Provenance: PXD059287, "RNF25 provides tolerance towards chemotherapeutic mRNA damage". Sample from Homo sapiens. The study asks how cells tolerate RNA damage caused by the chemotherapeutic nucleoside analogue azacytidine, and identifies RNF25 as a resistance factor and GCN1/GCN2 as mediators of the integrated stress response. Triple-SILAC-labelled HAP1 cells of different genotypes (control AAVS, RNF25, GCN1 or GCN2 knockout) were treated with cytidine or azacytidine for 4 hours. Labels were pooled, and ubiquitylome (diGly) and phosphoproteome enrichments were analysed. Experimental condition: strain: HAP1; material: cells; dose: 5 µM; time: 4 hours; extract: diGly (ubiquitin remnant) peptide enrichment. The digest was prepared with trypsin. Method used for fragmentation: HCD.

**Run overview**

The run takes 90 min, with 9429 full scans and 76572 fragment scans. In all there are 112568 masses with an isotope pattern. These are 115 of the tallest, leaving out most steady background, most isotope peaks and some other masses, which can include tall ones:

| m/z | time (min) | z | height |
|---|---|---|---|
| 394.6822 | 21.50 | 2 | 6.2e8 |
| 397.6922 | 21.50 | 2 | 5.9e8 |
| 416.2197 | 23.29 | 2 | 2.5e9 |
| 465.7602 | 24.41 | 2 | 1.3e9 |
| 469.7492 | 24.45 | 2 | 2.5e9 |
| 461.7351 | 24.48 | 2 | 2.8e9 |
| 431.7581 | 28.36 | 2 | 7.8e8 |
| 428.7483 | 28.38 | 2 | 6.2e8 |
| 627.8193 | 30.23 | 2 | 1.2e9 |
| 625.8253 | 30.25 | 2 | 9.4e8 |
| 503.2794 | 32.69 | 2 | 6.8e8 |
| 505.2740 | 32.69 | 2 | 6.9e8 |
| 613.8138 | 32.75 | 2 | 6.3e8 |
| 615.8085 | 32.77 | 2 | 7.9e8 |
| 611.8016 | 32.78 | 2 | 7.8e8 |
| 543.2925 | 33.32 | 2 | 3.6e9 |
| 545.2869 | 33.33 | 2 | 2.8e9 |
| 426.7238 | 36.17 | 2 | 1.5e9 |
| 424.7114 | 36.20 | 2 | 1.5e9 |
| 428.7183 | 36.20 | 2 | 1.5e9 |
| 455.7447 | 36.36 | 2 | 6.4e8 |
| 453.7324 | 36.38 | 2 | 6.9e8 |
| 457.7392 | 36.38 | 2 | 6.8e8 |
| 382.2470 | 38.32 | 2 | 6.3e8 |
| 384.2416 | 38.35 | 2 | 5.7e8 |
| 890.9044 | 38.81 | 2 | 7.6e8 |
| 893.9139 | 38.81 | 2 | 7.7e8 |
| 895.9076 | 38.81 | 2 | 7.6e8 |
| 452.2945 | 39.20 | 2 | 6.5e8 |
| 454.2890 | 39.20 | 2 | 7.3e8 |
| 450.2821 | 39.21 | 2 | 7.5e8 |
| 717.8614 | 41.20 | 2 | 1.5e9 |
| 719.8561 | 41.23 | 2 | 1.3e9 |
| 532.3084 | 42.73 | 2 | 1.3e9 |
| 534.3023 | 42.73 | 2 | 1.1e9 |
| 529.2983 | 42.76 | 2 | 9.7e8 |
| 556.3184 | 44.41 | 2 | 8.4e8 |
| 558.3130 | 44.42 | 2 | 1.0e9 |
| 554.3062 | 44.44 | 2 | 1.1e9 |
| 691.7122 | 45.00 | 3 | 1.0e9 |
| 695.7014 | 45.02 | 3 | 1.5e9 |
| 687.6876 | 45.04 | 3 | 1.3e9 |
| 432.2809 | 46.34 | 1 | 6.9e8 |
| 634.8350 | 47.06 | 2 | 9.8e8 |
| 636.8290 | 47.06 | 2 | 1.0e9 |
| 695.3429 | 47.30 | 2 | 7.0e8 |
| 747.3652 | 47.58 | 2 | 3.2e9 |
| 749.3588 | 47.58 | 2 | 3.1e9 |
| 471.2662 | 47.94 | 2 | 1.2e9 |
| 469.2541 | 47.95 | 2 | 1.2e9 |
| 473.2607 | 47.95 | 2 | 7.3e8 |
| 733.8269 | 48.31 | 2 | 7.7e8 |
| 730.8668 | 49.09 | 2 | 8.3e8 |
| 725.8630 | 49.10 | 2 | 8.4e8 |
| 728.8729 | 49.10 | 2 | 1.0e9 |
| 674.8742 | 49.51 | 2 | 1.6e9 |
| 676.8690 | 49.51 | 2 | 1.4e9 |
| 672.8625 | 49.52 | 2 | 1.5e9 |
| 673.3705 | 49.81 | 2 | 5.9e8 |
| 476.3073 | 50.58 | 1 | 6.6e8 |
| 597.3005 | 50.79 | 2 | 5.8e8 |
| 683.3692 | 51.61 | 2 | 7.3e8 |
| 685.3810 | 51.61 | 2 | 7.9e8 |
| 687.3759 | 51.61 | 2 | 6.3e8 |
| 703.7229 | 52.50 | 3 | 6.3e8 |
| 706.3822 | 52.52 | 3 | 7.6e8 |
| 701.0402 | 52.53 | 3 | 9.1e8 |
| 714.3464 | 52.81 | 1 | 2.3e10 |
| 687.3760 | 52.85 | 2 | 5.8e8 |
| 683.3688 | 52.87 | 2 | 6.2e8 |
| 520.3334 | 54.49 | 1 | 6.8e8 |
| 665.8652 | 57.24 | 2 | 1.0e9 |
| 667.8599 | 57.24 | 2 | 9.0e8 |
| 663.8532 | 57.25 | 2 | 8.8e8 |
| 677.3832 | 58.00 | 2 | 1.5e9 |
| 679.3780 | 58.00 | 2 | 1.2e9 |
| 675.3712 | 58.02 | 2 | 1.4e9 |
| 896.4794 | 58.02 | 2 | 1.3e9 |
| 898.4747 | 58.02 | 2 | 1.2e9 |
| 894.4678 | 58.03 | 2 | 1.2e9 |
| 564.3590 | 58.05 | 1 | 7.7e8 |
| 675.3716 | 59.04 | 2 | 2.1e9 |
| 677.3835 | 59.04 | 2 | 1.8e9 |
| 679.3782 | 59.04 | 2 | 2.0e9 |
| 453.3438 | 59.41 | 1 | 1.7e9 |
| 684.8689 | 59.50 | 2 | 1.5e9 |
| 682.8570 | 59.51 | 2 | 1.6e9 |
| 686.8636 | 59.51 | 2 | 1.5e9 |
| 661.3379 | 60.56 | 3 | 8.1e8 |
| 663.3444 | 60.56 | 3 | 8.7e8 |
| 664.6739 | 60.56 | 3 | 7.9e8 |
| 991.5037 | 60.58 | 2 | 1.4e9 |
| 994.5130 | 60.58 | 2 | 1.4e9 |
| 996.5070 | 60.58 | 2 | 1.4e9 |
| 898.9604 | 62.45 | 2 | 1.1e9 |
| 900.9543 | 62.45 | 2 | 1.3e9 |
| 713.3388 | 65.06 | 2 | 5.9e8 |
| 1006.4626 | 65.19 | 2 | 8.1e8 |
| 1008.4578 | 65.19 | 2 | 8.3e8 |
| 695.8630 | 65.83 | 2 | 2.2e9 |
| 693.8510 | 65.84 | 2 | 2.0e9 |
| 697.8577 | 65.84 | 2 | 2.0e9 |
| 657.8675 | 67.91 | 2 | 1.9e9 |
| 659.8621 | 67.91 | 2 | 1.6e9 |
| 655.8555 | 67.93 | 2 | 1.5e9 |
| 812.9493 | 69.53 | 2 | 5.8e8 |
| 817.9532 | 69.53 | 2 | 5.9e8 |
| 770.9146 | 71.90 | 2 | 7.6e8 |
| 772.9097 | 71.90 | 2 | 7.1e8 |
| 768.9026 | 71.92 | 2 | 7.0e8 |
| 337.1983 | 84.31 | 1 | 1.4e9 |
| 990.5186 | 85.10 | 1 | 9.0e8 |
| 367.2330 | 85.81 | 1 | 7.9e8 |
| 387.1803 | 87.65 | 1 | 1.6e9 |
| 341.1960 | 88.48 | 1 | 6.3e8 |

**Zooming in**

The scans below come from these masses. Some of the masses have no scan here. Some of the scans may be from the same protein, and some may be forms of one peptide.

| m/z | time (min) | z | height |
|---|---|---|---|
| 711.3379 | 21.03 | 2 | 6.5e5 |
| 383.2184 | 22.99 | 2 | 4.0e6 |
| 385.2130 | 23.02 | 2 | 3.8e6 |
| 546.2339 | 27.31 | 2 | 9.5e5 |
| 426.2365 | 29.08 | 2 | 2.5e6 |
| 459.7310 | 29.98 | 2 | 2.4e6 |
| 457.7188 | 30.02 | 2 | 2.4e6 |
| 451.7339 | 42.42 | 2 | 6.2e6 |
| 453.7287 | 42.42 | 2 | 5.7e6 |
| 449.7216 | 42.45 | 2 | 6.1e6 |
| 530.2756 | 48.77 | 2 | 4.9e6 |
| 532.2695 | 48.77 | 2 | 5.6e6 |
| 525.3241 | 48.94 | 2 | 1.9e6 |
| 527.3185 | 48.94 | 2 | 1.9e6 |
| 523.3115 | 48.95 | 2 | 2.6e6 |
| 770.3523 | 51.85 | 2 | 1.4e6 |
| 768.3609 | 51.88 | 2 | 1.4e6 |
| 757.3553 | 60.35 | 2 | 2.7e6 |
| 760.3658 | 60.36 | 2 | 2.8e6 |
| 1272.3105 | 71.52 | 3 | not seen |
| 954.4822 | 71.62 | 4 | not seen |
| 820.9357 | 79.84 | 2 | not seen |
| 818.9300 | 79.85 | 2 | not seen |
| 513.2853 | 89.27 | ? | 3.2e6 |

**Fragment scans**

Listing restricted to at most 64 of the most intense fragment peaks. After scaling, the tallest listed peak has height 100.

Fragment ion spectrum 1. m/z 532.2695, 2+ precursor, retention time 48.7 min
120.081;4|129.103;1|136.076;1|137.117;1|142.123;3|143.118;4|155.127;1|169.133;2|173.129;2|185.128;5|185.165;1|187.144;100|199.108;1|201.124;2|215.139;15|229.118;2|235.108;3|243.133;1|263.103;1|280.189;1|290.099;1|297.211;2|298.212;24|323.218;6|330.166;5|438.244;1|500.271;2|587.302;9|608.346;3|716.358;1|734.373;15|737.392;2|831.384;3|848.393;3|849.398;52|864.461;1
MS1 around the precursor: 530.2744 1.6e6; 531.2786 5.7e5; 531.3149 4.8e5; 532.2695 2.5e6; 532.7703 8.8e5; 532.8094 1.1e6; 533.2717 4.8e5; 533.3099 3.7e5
Possible identities:
1) TIDFSSDLR(+10.01) (confidence 99%)
Protein: Serine/threonine-protein kinase LATS1 (LATS1, O95835)
Ions assigned: 120.081 Imm-F, 185.128 y1+, 187.144 a2+, 201.124 int. ID-CO, 215.139 b2+, 229.118 int. ID, 235.108 int. FS, 263.103 int. DF, 290.099 int. SSD, 298.212 y2+, 330.166 b3+, 500.271 y4+, 587.302 y5+, 716.358 y6-H2O+, 734.373 y6+, 831.384 y7-H2O+, 849.398 y7+

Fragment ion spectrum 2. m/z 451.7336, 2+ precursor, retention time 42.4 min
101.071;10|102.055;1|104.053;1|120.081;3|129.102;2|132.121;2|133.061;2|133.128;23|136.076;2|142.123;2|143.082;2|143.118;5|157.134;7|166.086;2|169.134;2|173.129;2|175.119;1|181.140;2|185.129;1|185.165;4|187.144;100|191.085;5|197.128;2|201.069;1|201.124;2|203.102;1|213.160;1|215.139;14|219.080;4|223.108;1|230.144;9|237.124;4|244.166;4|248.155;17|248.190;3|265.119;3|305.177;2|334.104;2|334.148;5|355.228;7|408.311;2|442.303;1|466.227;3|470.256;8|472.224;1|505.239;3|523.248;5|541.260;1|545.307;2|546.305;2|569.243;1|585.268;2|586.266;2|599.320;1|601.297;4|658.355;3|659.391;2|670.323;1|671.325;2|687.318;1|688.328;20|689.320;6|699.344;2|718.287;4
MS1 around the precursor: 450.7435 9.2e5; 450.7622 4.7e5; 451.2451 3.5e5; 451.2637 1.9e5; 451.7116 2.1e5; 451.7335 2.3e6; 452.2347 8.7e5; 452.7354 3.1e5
Possible identities:
1) TLSMDK(+4.03)GF (confidence 99%)
Protein: ATP-dependent 6-phosphofructokinase, liver type (PFKL, P17858)
Ions assigned: 104.053 Imm-M, 120.081 Imm-F, 166.086 y1+, 173.129 int. LS-CO, 187.144 a2+, 191.085 int. SM-CO, 197.128 b2-H2O+, 201.069 int. SM-H2O, 201.124 int. LS, 215.139 b2+, 219.080 int. SM, 223.108 y2+, 248.155 int. DK(+4.03), 305.177 int. DK(+4.03)G, 355.228 y3+, 466.227 int. SMDK(+4.03), 470.256 y4+, 601.297 y5+, 670.323 y6-H2O+, 688.328 y6+

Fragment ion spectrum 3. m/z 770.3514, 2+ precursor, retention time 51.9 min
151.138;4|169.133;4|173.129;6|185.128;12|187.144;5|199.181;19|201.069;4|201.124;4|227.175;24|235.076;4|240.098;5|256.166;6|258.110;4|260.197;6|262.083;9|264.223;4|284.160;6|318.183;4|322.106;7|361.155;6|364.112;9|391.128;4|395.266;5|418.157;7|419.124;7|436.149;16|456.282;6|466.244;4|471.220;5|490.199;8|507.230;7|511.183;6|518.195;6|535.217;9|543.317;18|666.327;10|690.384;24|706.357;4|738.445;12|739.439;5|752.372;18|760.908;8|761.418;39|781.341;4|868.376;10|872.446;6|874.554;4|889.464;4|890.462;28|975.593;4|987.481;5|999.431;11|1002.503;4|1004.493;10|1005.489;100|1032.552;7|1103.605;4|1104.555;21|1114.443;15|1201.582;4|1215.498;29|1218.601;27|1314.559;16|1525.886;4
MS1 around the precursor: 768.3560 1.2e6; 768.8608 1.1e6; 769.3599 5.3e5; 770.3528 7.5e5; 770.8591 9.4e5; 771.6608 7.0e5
Possible identities:
1) SSM(+15.99)NVDEAFSSLAR(+10.01) (confidence 99%)
Protein: Ras-related protein Rab-13 (RAB13, P51153)
Ions assigned: 173.129 int. SL-CO, 185.128 y1+, 201.124 int. SL, 235.076 int. SM(+15.99), 256.166 y2+, 258.110 b3-CH4SO+, 262.083 int. M(+15.99)N, 322.106 b3+, 361.155 int. M(+15.99)NV, 419.124 b4-NH3+, 436.149 b4+, 456.282 y4+, 471.220 b5-CH4SO+, 518.195 b5-NH3+, 535.217 b5+, 543.317 y5+, 690.384 y6+, 761.418 y7+, 872.446 y8-H2O+, 890.462 y8+, 987.481 y9-H2O+, 1005.489 y9+, 1104.555 y10+, 1201.582 y11-NH3+, 1218.601 y11+

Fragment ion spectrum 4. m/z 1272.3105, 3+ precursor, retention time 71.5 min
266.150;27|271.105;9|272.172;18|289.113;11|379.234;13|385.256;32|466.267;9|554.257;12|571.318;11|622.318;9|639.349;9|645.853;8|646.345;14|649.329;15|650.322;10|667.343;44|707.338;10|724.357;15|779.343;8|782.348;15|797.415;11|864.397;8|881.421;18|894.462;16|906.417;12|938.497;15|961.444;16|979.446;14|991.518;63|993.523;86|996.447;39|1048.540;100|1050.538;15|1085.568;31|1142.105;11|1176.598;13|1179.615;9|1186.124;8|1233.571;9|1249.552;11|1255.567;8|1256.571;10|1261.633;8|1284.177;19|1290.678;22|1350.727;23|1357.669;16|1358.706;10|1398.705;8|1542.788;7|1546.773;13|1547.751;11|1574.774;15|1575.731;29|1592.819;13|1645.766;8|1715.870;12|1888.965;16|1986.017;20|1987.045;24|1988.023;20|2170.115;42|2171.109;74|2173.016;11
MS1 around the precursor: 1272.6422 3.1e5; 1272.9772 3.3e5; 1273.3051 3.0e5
Possible identities:
1) SNSPPALGPEAC[+125.0477]PVSLPSPPEASTLK[+114.0429]GPPPEADLPR (confidence 90%)
Protein: Sharpin (SHARPIN, Q9H0F6)
Ions assigned: 266.150 int. PPA, 271.105 b3-H2O+, 272.172 y2+, 289.113 b3+, 379.234 int. PPAL, 385.256 y3+, 554.257 b6+, 571.318 y5+, 639.349 a7+, 645.853 y11++, 649.329 b7-H2O+, 650.322 b7-NH3+, 667.343 b7+, 707.338 b8-NH3+, 724.357 b8+, 797.415 y7+, 894.462 y8+, 991.518 y9+, 993.523 y18++, 1048.540 y10+, 1085.568 y20++, 1142.105 y21++, 1176.598 y22-H2O++, 1249.552 b12+, 1290.678 y11+, 1574.774 y29++, 1645.766 b16+, 1888.965 y17+, 1986.017 y18+, 2170.115 y20+, 2171.109 y20+ iso1

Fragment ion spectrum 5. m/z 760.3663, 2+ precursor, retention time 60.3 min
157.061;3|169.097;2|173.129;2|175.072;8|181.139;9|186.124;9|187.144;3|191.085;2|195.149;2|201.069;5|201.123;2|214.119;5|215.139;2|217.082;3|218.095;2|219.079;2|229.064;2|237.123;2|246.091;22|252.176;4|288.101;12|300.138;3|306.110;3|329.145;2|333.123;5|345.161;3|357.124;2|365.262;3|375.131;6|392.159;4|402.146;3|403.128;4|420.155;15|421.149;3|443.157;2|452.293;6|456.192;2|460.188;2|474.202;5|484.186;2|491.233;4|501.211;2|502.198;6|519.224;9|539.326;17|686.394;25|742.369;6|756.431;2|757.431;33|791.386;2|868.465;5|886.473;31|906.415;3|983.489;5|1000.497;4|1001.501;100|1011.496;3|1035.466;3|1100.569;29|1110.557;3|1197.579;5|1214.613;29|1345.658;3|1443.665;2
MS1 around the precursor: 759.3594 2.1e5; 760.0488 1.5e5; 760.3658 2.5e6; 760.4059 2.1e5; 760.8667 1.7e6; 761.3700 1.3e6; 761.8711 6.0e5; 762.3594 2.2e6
Possible identities:
1) SSMNVDEAFSSLAR(+6.02) (confidence 99%)
Protein: Ras-related protein Rab-13 (RAB13, P51153)
Ions assigned: 157.061 b2-H2O+, 173.129 int. SL-CO, 175.072 b2+, 181.139 y1+, 186.124 int. NV-CO, 191.085 int. SM-CO, 201.069 int. SM-H2O, 201.123 int. SL, 214.119 int. NV, 218.095 int. MN-CO, 219.079 int. SM, 246.091 int. MN, 252.176 y2+, 288.101 b3-H2O+, 306.110 b3+, 329.145 int. NVD, 333.123 int. SMN, 345.161 int. MNV, 365.262 y3+, 392.159 a4+, 402.146 b4-H2O+, 403.128 b4-NH3+, 420.155 b4+, 452.293 y4+, 460.188 int. MNVD, 491.233 a5+, 501.211 b5-H2O+, 502.198 b5-NH3+, 519.224 b5+, 539.326 y5+, 686.394 y6+, 757.431 y7+, 868.465 y8-H2O+, 886.473 y8+, 983.489 y9-H2O+, 1001.501 y9+, 1100.569 y10+, 1197.579 y11-NH3+, 1214.613 y11+, 1345.658 y12+

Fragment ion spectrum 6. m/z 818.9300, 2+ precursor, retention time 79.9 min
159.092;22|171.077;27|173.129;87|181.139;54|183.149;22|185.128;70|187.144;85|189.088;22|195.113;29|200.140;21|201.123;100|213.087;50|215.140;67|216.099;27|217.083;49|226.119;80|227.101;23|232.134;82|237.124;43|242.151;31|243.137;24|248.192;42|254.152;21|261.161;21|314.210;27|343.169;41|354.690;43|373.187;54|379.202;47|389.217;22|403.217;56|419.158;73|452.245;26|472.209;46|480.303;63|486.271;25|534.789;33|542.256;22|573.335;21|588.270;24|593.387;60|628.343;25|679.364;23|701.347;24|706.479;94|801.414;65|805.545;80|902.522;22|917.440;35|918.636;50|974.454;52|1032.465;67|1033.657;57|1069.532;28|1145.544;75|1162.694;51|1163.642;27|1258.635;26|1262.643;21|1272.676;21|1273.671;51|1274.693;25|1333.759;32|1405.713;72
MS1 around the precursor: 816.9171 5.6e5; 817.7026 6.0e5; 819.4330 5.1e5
Possible identities:
1) TDSGNEDLVIIWLR(+6.02) (confidence 90%)
Protein: Regulator of nonsense transcripts 1 (UPF1, Q92900)
Ions assigned: 159.092 Imm-W, 181.139 y1+, 189.088 a2+, 217.083 b2+, 480.303 y3+, 573.335 y9-NH3++, 593.387 y4+, 706.479 y5+, 805.545 y6+, 918.636 y7+, 1033.657 y8+, 1162.694 y9+, 1333.759 y11+

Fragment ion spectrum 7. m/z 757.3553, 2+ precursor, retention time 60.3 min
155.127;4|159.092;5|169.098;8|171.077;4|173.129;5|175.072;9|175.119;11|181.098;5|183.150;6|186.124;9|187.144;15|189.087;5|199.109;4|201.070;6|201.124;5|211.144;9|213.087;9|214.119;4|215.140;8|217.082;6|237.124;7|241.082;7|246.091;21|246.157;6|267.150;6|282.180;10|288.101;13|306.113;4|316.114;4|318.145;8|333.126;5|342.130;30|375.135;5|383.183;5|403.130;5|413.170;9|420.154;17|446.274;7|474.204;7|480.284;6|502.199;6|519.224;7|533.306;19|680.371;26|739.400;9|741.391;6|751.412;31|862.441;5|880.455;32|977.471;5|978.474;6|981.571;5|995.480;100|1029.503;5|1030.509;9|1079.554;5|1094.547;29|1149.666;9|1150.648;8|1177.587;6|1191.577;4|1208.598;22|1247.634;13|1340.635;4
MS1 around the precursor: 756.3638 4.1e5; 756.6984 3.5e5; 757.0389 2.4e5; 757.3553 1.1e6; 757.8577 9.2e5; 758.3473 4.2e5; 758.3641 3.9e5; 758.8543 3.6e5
Against scan 5, the neutral mass is about 6.02 Da lighter. Shared peaks include that scan's b2+, b3+, b4+ and b5+. Moved by the same mass: that scan's y1+ to 175.119, y2+ to 246.157, y4+ to 446.274, y5+ to 533.306, y6+ to 680.371.
Possible identities:
1) SSMNVDEAFSSLAR (confidence 99%)
Protein: Ras-related protein Rab-13 (RAB13, P51153)
Ions assigned: 173.129 int. SL-CO, 175.072 b2+, 175.119 y1+, 186.124 int. NV-CO, 201.124 int. SL, 214.119 int. NV, 246.091 int. MN, 246.157 y2+, 288.101 b3-H2O+, 306.113 b3+, 316.114 int. DEA, 333.126 int. SMN, 403.130 b4-NH3+, 420.154 b4+, 446.274 y4+, 502.199 b5-NH3+, 519.224 b5+, 533.306 y5+, 680.371 y6+, 751.412 y7+, 862.441 y8-H2O+, 880.455 y8+, 977.471 y9-H2O+, 978.474 y9-H2O+ iso1, 995.480 y9+, 1094.547 y10+, 1191.577 y11-NH3+, 1208.598 y11+

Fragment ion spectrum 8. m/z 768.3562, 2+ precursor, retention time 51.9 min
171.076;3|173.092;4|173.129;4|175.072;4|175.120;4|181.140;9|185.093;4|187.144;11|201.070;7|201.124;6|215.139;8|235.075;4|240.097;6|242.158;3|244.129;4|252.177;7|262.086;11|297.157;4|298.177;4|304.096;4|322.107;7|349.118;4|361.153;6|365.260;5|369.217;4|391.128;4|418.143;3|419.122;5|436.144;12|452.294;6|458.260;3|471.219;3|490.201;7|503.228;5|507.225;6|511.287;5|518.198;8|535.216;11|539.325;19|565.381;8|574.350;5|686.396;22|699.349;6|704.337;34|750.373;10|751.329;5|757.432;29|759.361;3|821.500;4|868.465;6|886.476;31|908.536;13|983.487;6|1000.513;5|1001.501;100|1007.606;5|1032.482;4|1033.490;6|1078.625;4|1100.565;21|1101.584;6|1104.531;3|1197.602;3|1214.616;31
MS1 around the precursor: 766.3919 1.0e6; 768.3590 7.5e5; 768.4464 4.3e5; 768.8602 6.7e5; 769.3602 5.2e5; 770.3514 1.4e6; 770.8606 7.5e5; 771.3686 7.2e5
Relative to scan 5, the neutral mass is about 15.98 Da heavier. Recurring here: that scan's y4+, y5+, y6+, y7+, y8+, y9+, y10+ and y11+. Moved by the same mass: that scan's b5+ to 535.216.
Possible identities:
1) SSM(+15.99)NVDEAFSSLAR(+6.02) (confidence 99%)
Protein: Ras-related protein Rab-13 (RAB13, P51153)
Ions assigned: 173.129 int. SL-CO, 175.072 b2+, 181.140 y1+, 201.124 int. SL, 235.075 int. SM(+15.99), 252.177 y2+, 262.086 int. M(+15.99)N, 304.096 b3-H2O+, 322.107 b3+, 349.118 int. SM(+15.99)N, 361.153 int. M(+15.99)NV, 365.260 y3+, 418.143 b4-H2O+, 419.122 b4-NH3+, 452.294 y4+, 471.219 b5-CH4SO+, 507.225 a5+, 518.198 b5-NH3+, 535.216 b5+, 539.325 y5+, 686.396 y6+, 757.432 y7+, 759.361 p-H2O++, 868.465 y8-H2O+, 886.476 y8+, 983.487 y9-H2O+, 1001.501 y9+, 1100.565 y10+, 1214.616 y11+

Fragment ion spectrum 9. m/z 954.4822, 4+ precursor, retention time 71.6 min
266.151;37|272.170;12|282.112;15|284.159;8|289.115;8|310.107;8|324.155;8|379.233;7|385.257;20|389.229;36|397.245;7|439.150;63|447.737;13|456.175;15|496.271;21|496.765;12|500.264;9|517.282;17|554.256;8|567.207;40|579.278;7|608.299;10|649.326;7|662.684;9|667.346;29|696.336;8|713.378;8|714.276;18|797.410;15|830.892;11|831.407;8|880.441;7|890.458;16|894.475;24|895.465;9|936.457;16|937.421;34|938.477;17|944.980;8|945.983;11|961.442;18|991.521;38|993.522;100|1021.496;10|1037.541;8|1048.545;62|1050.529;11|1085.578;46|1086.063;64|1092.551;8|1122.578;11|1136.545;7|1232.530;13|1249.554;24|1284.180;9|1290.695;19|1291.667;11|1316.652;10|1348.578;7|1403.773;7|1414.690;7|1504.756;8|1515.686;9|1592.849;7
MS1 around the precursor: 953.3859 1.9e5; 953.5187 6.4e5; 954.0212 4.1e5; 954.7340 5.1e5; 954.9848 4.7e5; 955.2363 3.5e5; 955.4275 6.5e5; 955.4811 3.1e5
The same neutral mass as scan 4, in a different charge state and at about the same time. Recurring here: that scan's y3+, y7+, y8+, y9+, y10+, y11+, y18++ and y20++.
Possible identities:
1) SNSPPALGPEAC[+125.0477]PVSLPSPPEASTLK[+114.0429]GPPPEADLPR (confidence 90%)
Protein: Sharpin (SHARPIN, Q9H0F6)
Ions assigned: 266.151 int. PPA, 272.170 y2+, 284.159 int. PVS, 289.115 b3+, 324.155 int. PPE, 379.233 int. PPAL, 385.257 y3+, 397.245 int. PVSL, 447.737 y8++, 496.271 y9++, 554.256 b6+, 579.278 int. PSPPEA, 649.326 b7-H2O+, 662.684 y18+++, 667.346 b7+, 797.410 y7+, 894.475 y8+, 944.980 y17++, 991.521 y9+, 993.522 y18++, 1021.496 b11+, 1048.545 y10+, 1085.578 y20++, 1232.530 b12-NH3+, 1249.554 b12+, 1290.695 y11+, 1403.773 y12+, 1515.686 b15-NH3+

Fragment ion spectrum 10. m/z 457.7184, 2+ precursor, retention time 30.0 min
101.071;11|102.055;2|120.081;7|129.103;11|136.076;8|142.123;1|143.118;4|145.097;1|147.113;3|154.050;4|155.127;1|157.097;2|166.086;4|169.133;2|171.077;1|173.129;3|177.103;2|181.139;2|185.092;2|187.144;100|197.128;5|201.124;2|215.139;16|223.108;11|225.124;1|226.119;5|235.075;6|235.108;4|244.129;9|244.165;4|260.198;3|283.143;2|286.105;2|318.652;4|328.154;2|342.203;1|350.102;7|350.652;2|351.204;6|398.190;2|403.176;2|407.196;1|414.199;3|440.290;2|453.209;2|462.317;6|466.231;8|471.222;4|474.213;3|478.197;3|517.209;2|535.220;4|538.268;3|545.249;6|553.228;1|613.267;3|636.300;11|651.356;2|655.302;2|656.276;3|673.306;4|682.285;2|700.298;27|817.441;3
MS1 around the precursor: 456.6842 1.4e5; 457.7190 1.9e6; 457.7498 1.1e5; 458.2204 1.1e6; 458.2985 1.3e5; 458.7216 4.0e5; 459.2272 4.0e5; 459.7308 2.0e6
Compared with scan 2, the neutral mass is about 11.97 Da heavier. Shared peaks include that scan's b2+, y1+ and y2+. Moved by the same mass: that scan's y5+ to 613.267, y6+ to 700.298.
Possible identities:
1) TLSM(+15.99)DKGF (confidence 99%)
Protein: ATP-dependent 6-phosphofructokinase, liver type (PFKL, P17858)
Ions assigned: 120.081 Imm-F, 166.086 y1+, 173.129 int. LS-CO, 187.144 a2+, 197.128 b2-H2O+, 201.124 int. LS, 215.139 b2+, 223.108 y2+, 235.075 int. SM(+15.99), 244.129 int. DK, 318.652 y6-CH4SO++, 350.102 int. SM(+15.99)D, 350.652 y6++, 351.204 y3+, 398.190 y7-H2O++, 407.196 y7++, 466.231 y4+, 478.197 int. SM(+15.99)DK, 613.267 y5+, 636.300 y6-CH4SO+, 682.285 y6-H2O+, 700.298 y6+

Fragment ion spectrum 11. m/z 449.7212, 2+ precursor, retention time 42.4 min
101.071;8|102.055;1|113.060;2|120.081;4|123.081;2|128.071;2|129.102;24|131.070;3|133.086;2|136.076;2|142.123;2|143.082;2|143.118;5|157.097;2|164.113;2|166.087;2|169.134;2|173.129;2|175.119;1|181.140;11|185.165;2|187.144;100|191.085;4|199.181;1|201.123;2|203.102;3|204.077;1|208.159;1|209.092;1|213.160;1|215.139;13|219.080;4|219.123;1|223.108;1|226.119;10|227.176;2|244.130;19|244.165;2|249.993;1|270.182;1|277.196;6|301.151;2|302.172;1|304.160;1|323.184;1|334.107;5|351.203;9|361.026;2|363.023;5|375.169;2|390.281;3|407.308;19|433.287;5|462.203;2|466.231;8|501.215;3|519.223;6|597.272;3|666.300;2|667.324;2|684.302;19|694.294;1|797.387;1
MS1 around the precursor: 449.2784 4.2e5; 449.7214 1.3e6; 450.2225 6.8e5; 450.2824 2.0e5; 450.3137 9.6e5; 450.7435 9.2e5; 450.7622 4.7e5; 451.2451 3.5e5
Compared with scan 2, this peptide measures about 4.02 Da lighter. Shared peaks include scan 2's b2+, y1+ and y2+. Shifted by that mass: scan 2's y3+ to 351.203, y4+ to 466.231, y5+ to 597.272, y6+ to 684.302.
Possible identities:
1) TLSMDKGF (confidence 99%)
Protein: ATP-dependent 6-phosphofructokinase, liver type (PFKL, P17858)
Ions assigned: 120.081 Imm-F, 166.087 y1+, 173.129 int. LS-CO, 187.144 a2+, 191.085 int. SM-CO, 201.123 int. LS, 215.139 b2+, 219.080 int. SM, 223.108 y2+, 244.130 int. DK, 301.151 int. DKG, 302.172 b3+, 334.107 int. SMD, 351.203 y3+, 375.169 int. MDK, 462.203 int. SMDK, 466.231 y4+, 597.272 y5+, 684.302 y6+, 797.387 y7+

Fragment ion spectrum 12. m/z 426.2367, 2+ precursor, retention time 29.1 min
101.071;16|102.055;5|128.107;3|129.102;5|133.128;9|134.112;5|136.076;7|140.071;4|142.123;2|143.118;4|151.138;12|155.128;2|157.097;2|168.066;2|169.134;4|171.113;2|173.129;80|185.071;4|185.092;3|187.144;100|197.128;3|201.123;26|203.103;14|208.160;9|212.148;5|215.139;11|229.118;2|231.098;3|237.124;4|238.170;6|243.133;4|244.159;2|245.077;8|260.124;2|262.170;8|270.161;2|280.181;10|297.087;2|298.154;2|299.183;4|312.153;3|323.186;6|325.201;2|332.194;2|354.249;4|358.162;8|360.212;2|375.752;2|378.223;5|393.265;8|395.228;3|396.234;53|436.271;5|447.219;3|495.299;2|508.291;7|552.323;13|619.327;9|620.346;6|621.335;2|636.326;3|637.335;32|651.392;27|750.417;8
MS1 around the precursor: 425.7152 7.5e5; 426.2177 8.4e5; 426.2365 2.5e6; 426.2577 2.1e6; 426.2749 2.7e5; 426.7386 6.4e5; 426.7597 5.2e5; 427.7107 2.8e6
Possible identities:
1) TLEDLEK(+4.03) (confidence 80%)
2) TLEDIEK(+4.03) (confidence 20%)
I/L variants: identical fragment masses.
Protein: Regulator of nonsense transcripts 1 (UPF1, Q92900) (or a close relative)
Ions assigned for the leading candidate: 102.055 Imm-E, 133.128 y1-H2O+, 134.112 y1-NH3+, 151.138 y1+, 187.144 a2+, 197.128 b2-H2O+, 215.139 b2+, 262.170 y2-H2O+, 280.181 y2+, 358.162 int. LED, 393.265 y3+, 508.291 y4+, 619.327 y5-H2O+, 637.335 y5+, 750.417 y6+

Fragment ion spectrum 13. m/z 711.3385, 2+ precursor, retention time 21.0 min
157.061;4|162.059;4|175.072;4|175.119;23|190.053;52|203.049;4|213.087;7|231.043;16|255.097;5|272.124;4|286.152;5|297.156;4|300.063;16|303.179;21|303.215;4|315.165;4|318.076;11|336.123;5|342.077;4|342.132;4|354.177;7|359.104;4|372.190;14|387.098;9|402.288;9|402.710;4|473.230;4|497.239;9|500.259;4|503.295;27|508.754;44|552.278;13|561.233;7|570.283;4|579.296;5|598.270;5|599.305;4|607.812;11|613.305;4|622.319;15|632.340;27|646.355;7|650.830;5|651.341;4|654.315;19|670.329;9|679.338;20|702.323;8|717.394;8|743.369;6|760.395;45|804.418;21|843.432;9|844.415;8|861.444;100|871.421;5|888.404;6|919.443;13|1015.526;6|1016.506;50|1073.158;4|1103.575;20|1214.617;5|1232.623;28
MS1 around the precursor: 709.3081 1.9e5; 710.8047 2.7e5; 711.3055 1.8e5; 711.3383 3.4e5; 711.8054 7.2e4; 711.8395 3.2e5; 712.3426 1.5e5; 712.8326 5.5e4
Possible identities:
1) (+42.01)-M(+15.99)EK(+114.04)TQETVQR (confidence 99%)
Protein: Geranylgeranyl pyrophosphate synthase (GGPS1, O95749)
Ions assigned: 162.059 a1+, 175.119 y1+, 190.053 b1+, 255.097 b2-CH4SO+, 286.152 y2-NH3+, 303.179 y2+, 372.190 y6-NH3++, 497.239 b3-CH4SO+, 503.295 y4+, 561.233 b3+, 607.812 y9-H2O++, 632.340 y5+, 679.338 p-CH4SO++, 743.369 y6-NH3+, 760.395 y6+, 843.432 y7-H2O+, 844.415 y7-NH3+, 861.444 y7+, 1103.575 y8+, 1214.617 y9-H2O+, 1232.623 y9+

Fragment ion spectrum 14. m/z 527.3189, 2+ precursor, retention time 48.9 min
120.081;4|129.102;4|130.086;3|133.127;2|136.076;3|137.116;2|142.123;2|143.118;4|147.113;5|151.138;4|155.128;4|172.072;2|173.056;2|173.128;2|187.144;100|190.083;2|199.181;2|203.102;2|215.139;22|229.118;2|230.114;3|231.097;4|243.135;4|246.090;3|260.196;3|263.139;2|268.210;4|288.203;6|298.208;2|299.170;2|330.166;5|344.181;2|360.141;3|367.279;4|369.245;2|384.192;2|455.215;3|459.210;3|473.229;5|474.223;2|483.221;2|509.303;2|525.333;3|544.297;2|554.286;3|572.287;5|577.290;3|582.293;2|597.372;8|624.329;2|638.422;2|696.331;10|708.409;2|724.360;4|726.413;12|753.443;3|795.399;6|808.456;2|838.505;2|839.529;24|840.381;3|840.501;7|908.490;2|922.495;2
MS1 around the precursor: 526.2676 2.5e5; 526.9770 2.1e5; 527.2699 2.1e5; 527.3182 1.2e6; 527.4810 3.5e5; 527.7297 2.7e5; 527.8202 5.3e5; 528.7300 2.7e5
Possible identities:
1) TLLETEVIK(+8.01) (confidence 99%)
Protein: AP-4 complex subunit sigma-1 (AP4S1, Q9Y587)
Ions assigned: 137.116 y1-H2O+, 155.128 y1+, 187.144 a2+, 203.102 int. ET-CO, 215.139 b2+, 229.118 int. EV, 231.097 int. ET, 243.135 int. LE, 268.210 y2+, 330.166 int. TEV, 344.181 int. LET, 360.141 int. ETE, 367.279 y3+, 459.210 int. ETEV, 597.372 y5+, 708.409 y6-H2O+, 726.413 y6+

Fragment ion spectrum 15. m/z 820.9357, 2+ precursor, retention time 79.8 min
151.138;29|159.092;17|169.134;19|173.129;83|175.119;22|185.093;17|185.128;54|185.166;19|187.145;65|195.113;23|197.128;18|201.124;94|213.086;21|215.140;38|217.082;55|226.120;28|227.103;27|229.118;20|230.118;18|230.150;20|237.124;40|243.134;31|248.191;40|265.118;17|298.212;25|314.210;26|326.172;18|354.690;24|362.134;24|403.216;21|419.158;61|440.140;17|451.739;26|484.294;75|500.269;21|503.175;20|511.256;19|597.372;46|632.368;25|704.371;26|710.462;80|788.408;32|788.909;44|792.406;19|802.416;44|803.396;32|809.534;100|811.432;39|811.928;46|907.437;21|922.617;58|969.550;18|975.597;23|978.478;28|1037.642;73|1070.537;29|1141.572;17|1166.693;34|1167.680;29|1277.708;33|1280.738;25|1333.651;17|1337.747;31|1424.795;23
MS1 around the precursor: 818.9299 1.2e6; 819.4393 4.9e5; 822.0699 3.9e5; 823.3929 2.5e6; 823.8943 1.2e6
Compared with scan 6, the neutral mass is about 4.01 Da heavier. Shared peaks include that scan's b2+. Shifted by that mass: that scan's y9+ to 1166.693, y11+ to 1337.747.
Possible identities:
1) TDSGNEDLVIIWLR(+10.01) (confidence 99%)
Protein: Regulator of nonsense transcripts 1 (UPF1, Q92900)
Ions assigned: 159.092 Imm-W, 185.128 y1+, 217.082 b2+, 298.212 y2+, 484.294 y3+, 597.372 y4+, 704.371 y12-NH3++, 710.462 y5+, 809.534 y6+, 811.928 p-H2O++, 922.617 y7+, 1037.642 y8+, 1166.693 y9+, 1280.738 y10+, 1337.747 y11+, 1424.795 y12+

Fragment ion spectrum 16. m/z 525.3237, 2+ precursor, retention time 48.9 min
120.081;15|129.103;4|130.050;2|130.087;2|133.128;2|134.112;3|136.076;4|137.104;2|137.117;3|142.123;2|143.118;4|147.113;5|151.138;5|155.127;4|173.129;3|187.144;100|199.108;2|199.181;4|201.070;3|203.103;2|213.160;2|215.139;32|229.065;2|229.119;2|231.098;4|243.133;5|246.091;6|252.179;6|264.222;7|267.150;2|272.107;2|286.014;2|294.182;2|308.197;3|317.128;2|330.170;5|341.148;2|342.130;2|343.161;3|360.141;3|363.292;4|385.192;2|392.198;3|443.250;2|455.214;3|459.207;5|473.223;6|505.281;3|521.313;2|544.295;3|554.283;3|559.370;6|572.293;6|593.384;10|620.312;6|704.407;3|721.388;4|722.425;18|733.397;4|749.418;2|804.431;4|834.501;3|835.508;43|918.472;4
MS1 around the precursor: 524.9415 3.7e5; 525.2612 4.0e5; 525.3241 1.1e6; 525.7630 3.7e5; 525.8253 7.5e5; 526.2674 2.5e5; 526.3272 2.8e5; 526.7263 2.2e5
Relative to scan 14, this peptide measures about 3.99 Da lighter. Shared peaks include scan 14's b2+. Shifted by that mass: that scan's y1+ to 151.138, y2+ to 264.222, y3+ to 363.292, y5+ to 593.384, y6+ to 722.425.
Possible identities:
1) TLLETEVIK(+4.03) (confidence 99%)
Protein: AP-4 complex subunit sigma-1 (AP4S1, Q9Y587)
Ions assigned: 133.128 y1-H2O+, 134.112 y1-NH3+, 151.138 y1+, 187.144 a2+, 203.103 int. ET-CO, 213.160 int. VI, 215.139 b2+, 229.119 int. EV, 231.098 int. ET, 243.133 int. LE, 264.222 y2+, 342.130 int. ETE-H2O, 360.141 int. ETE, 363.292 y3+, 443.250 int. TEVI, 459.207 int. ETEV, 473.223 int. LETE, 593.384 y5+, 704.407 y6-H2O+, 722.425 y6+, 835.508 y7+

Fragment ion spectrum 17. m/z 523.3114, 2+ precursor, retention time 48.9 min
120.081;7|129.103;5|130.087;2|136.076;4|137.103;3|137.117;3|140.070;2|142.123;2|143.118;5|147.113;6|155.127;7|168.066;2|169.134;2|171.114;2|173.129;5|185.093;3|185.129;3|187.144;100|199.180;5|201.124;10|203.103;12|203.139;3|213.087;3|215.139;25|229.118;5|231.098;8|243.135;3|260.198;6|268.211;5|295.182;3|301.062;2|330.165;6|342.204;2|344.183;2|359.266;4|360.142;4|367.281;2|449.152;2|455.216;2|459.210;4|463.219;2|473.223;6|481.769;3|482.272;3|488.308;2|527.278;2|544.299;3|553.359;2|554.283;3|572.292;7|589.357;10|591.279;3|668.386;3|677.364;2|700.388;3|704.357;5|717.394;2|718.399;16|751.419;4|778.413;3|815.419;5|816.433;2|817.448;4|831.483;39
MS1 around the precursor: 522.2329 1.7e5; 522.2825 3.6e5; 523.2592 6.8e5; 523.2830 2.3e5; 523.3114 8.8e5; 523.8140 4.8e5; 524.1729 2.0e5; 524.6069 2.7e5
Against scan 16, this peptide measures about 4.02 Da lighter. Recurring here: that scan's b2+. Shifted by that mass: scan 16's y1+ to 147.113, y2+ to 260.198, y3+ to 359.266, y5+ to 589.357, y6+ to 718.399.
Possible identities:
1) TLLETEVIK (confidence 99%)
Protein: AP-4 complex subunit sigma-1 (AP4S1, Q9Y587)
Ions assigned: 129.103 y1-H2O+, 130.087 y1-NH3+, 147.113 y1+, 187.144 a2+, 201.124 int. EV-CO, 203.103 int. ET-CO, 213.087 int. ET-H2O, 215.139 b2+, 229.118 int. EV, 231.098 int. ET, 243.135 int. LE, 260.198 y2+, 295.182 y5++, 330.165 int. TEV, 342.204 int. EVI, 344.183 int. LET, 359.266 y3+, 360.142 int. ETE, 459.210 int. ETEV, 473.223 int. LETE, 488.308 y4+, 589.357 y5+, 700.388 y6-H2O+, 718.399 y6+, 831.483 y7+

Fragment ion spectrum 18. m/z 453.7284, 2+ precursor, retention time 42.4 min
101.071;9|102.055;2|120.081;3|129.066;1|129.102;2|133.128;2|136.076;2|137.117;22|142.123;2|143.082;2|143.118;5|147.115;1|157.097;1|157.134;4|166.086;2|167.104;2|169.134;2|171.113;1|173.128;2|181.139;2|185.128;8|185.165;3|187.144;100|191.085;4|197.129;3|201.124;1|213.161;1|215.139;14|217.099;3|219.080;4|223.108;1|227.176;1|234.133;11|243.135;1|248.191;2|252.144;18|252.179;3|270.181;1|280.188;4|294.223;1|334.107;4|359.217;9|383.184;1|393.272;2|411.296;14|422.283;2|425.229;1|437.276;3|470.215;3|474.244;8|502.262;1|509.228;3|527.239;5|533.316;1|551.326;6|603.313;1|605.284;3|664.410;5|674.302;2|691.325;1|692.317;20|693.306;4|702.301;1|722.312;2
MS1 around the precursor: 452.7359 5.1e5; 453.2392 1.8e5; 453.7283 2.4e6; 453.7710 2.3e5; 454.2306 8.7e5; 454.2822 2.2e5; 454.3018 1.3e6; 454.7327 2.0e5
Compared with scan 11, the neutral mass is about 8.01 Da heavier. Shared peaks include scan 11's b2+, y1+ and y2+. Shifted by that mass: scan 11's y3+ to 359.217, y4+ to 474.244, y5+ to 605.284, y6+ to 692.317.
Possible identities:
1) TLSMDK(+8.01)GF (confidence 99%)
Protein: ATP-dependent 6-phosphofructokinase, liver type (PFKL, P17858)
Ions assigned: 120.081 Imm-F, 166.086 y1+, 173.128 int. LS-CO, 187.144 a2+, 191.085 int. SM-CO, 197.129 b2-H2O+, 201.124 int. LS, 215.139 b2+, 219.080 int. SM, 223.108 y2+, 252.144 int. DK(+8.01), 334.107 int. SMD, 359.217 y3+, 383.184 int. MDK(+8.01), 470.215 int. SMDK(+8.01), 474.244 y4+, 605.284 y5+, 674.302 y6-H2O+, 692.317 y6+

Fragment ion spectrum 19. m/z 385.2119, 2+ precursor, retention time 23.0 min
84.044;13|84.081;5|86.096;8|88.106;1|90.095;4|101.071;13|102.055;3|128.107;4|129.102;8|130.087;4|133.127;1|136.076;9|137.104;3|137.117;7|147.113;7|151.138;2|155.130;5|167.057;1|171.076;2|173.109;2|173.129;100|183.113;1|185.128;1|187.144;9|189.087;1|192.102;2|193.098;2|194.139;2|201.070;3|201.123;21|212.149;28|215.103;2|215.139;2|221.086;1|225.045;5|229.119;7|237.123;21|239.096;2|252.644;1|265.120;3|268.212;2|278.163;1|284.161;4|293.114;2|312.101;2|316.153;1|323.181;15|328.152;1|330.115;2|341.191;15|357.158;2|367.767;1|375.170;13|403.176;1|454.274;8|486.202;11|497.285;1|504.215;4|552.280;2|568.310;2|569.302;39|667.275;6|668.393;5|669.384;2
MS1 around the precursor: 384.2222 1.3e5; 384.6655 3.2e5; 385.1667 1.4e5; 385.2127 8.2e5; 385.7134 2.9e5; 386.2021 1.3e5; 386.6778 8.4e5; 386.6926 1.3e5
Possible identities:
1) TVDIEGK(+8.01) (confidence 80%)
2) TVDLEGK(+8.01) (confidence 20%)
I/L variants: identical fragment masses.
Protein: Ras-related protein Rab-13 (RAB13, P51153) (or a close relative)
Ions assigned for the leading candidate: 84.044 Imm-E-H2O, 86.096 Imm-L/I, 102.055 Imm-E, 137.117 y1-H2O+, 155.130 y1+, 173.129 a2+, 183.113 b2-H2O+, 194.139 y2-H2O+, 201.123 b2+, 212.149 y2+, 215.103 int. VD, 229.119 int. DI, 316.153 b3+, 323.181 y3-H2O+, 341.191 y3+, 454.274 y4+, 552.280 y5-NH3+, 569.302 y5+

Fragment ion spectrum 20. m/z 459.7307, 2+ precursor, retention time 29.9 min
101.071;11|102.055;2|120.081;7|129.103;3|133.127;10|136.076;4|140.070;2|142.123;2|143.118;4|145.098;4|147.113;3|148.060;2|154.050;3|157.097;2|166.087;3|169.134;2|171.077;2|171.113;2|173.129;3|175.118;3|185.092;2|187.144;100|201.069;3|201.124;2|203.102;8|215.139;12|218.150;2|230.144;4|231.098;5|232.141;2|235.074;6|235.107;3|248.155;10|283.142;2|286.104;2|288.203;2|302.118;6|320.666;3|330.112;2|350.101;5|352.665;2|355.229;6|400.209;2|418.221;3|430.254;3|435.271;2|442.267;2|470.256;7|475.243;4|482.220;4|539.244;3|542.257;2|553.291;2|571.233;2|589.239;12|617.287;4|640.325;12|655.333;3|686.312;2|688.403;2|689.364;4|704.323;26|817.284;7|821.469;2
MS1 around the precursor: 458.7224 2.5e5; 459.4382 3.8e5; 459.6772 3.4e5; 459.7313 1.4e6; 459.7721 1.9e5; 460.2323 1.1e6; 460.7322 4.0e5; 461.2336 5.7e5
Relative to scan 10, the neutral mass is about 4.02 Da heavier. Recurring here: that scan's b2+ and y1+. Moved by the same mass, divided by the ion's charge: that scan's y3+ to 355.229, y4+ to 470.256, y5+ to 617.287, y6+ to 704.323, y6++ to 352.665.
Possible identities:
1) TLSM(+15.99)DK(+4.03)GF (confidence 99%)
Protein: ATP-dependent 6-phosphofructokinase, liver type (PFKL, P17858)
Ions assigned: 120.081 Imm-F, 166.087 y1+, 173.129 int. LS-CO, 187.144 a2+, 201.124 int. LS, 215.139 b2+, 235.074 int. SM(+15.99), 248.155 int. DK(+4.03), 320.666 y6-CH4SO++, 350.101 int. SM(+15.99)D, 352.665 y6++, 355.229 y3+, 470.256 y4+, 482.220 int. SM(+15.99)DK(+4.03), 553.291 y5-CH4SO+, 617.287 y5+, 640.325 y6-CH4SO+, 686.312 y6-H2O+, 704.323 y6+

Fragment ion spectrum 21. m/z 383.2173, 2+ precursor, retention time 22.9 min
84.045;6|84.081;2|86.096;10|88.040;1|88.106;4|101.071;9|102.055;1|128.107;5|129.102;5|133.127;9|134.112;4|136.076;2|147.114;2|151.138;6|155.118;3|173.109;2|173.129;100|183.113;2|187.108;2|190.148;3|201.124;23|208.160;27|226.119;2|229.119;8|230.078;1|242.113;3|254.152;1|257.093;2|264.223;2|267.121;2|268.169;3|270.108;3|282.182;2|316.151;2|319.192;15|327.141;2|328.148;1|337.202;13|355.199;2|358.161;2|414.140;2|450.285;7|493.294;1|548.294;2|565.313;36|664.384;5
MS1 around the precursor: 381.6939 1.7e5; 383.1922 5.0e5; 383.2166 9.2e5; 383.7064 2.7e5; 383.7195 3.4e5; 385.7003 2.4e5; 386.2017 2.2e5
Possible identities:
1) TVDIEGK(+4.03) (confidence 80%)
2) TVDLEGK(+4.03) (confidence 20%)
I/L variants: identical fragment masses.
Protein: Ras-related protein Rab-13 (RAB13, P51153) (or a close relative)
Ions assigned for the leading candidate: 84.045 Imm-E-H2O, 86.096 Imm-L/I, 88.040 Imm-D, 102.055 Imm-E, 133.127 y1-H2O+, 134.112 y1-NH3+, 151.138 y1+, 173.129 a2+, 183.113 b2-H2O+, 190.148 y2-H2O+, 201.124 b2+, 208.160 y2+, 229.119 int. DI, 316.151 b3+, 319.192 y3-H2O+, 337.202 y3+, 358.161 int. DIE, 450.285 y4+, 565.313 y5+, 664.384 y6+

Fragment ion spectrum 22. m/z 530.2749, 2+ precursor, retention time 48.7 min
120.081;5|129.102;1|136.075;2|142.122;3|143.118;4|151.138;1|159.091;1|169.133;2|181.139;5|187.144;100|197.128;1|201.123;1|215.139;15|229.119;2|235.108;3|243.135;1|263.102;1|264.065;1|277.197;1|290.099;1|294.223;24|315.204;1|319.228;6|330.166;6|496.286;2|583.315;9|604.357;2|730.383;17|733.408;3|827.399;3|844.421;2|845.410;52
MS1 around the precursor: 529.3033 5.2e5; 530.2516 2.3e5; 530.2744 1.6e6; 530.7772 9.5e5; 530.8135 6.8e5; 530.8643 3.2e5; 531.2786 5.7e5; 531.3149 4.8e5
Relative to scan 1, the neutral mass is about 3.99 Da lighter. The peaks in common include that scan's b2+ and b3+. Shifted by that mass: scan 1's y1+ to 181.139, y2+ to 294.223, y4+ to 496.286, y5+ to 583.315, y6+ to 730.383.
Possible identities:
1) TIDFSSDLR(+6.02) (confidence 99%)
Protein: Serine/threonine-protein kinase LATS1 (LATS1, O95835)
Ions assigned: 120.081 Imm-F, 181.139 y1+, 187.144 a2+, 197.128 b2-H2O+, 201.123 int. ID-CO, 215.139 b2+, 229.119 int. ID, 235.108 int. FS, 263.102 int. DF, 277.197 y2-NH3+, 290.099 int. SSD, 294.223 y2+, 330.166 b3+, 496.286 y4+, 583.315 y5+, 730.383 y6+, 827.399 y7-H2O+, 845.410 y7+

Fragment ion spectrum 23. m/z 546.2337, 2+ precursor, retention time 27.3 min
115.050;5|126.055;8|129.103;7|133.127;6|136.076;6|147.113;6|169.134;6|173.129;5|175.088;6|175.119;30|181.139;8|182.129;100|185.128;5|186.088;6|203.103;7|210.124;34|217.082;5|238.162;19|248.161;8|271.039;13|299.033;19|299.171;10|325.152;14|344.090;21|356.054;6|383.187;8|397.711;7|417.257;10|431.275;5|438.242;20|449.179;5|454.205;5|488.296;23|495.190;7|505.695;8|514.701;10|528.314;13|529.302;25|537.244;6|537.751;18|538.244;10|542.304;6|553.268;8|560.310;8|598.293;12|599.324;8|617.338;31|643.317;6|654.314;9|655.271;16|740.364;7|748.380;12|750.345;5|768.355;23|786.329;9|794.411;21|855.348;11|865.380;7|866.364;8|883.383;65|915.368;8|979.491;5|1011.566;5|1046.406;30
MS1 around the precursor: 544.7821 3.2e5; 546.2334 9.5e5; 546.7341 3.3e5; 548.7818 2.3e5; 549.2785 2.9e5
Possible identities:
1) C[+125.0477]DMEAK[+114.0429]R (confidence 90%)
Protein: Ras-related protein Rab-13 (RAB13, P51153)
Ions assigned: 175.119 y1+, 344.090 b2+, 417.257 y2+, 488.296 y3+, 599.324 y4-H2O+, 617.338 y4+, 748.380 y5+

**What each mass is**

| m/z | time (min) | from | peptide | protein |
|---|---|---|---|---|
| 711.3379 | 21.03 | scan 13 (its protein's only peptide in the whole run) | (+42.01)-M(+15.99)EK(+114.04)TQETVQR | GGPS1 (rests on one peptide) |
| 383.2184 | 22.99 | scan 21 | TVDIEGK(+4.03) (I or L uncertain) | RAB13 (or a close relative) |
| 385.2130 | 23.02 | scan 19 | TVDIEGK(+8.01) (I or L uncertain) | RAB13 (or a close relative) |
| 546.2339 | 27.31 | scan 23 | C[+125.0477]DMEAK[+114.0429]R | RAB13 |
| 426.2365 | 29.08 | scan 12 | TLEDLEK(+4.03) (I or L uncertain) | UPF1 (or a close relative) |
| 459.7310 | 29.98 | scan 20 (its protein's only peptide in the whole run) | TLSM(+15.99)DK(+4.03)GF | PFKL (rests on one peptide) |
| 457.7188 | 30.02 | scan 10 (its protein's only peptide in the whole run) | TLSM(+15.99)DKGF | PFKL (rests on one peptide) |
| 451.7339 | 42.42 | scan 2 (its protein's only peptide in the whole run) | TLSMDK(+4.03)GF | PFKL (rests on one peptide) |
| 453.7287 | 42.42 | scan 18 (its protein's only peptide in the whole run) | TLSMDK(+8.01)GF | PFKL (rests on one peptide) |
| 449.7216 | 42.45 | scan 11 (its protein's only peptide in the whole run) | TLSMDKGF | PFKL (rests on one peptide) |
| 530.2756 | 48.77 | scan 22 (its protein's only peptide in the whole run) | TIDFSSDLR(+6.02) | LATS1 (rests on one peptide) |
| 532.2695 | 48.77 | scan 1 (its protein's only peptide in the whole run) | TIDFSSDLR(+10.01) | LATS1 (rests on one peptide) |
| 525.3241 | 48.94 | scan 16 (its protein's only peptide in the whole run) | TLLETEVIK(+4.03) | AP4S1 (rests on one peptide) |
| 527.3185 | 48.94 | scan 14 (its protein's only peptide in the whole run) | TLLETEVIK(+8.01) | AP4S1 (rests on one peptide) |
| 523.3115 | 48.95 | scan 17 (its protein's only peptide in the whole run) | TLLETEVIK | AP4S1 (rests on one peptide) |
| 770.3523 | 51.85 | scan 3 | SSM(+15.99)NVDEAFSSLAR(+10.01) | RAB13 |
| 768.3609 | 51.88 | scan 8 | SSM(+15.99)NVDEAFSSLAR(+6.02) | RAB13 |
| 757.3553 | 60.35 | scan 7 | SSMNVDEAFSSLAR | RAB13 |
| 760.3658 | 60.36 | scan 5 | SSMNVDEAFSSLAR(+6.02) | RAB13 |
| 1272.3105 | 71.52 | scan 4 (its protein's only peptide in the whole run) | SNSPPALGPEAC[+125.0477]PVSLPSPPEASTLK[+114.0429]GPPPEADLPR | SHARPIN (rests on one peptide) |
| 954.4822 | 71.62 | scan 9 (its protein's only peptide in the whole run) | SNSPPALGPEAC[+125.0477]PVSLPSPPEASTLK[+114.0429]GPPPEADLPR | SHARPIN (rests on one peptide) |
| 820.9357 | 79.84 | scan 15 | TDSGNEDLVIIWLR(+10.01) | UPF1 |
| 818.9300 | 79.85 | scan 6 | TDSGNEDLVIIWLR(+6.02) | UPF1 |
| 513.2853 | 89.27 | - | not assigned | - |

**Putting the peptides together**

- Scans 3, 5, 7, 8, 19, 21 and 23: 3 peptides of Ras-related protein Rab-13 (RAB13, P51153). These scans cover residues 49-55, 123-129 and 154-167 of its 203 residues. 1 of the peptides could also come from a close relative.
- Scans 6, 12 and 15: 2 peptides of Regulator of nonsense transcripts 1 (UPF1, Q92900). These scans cover residues 276-282 and 350-363 of its 1129 residues. 1 of the peptides could also come from a close relative.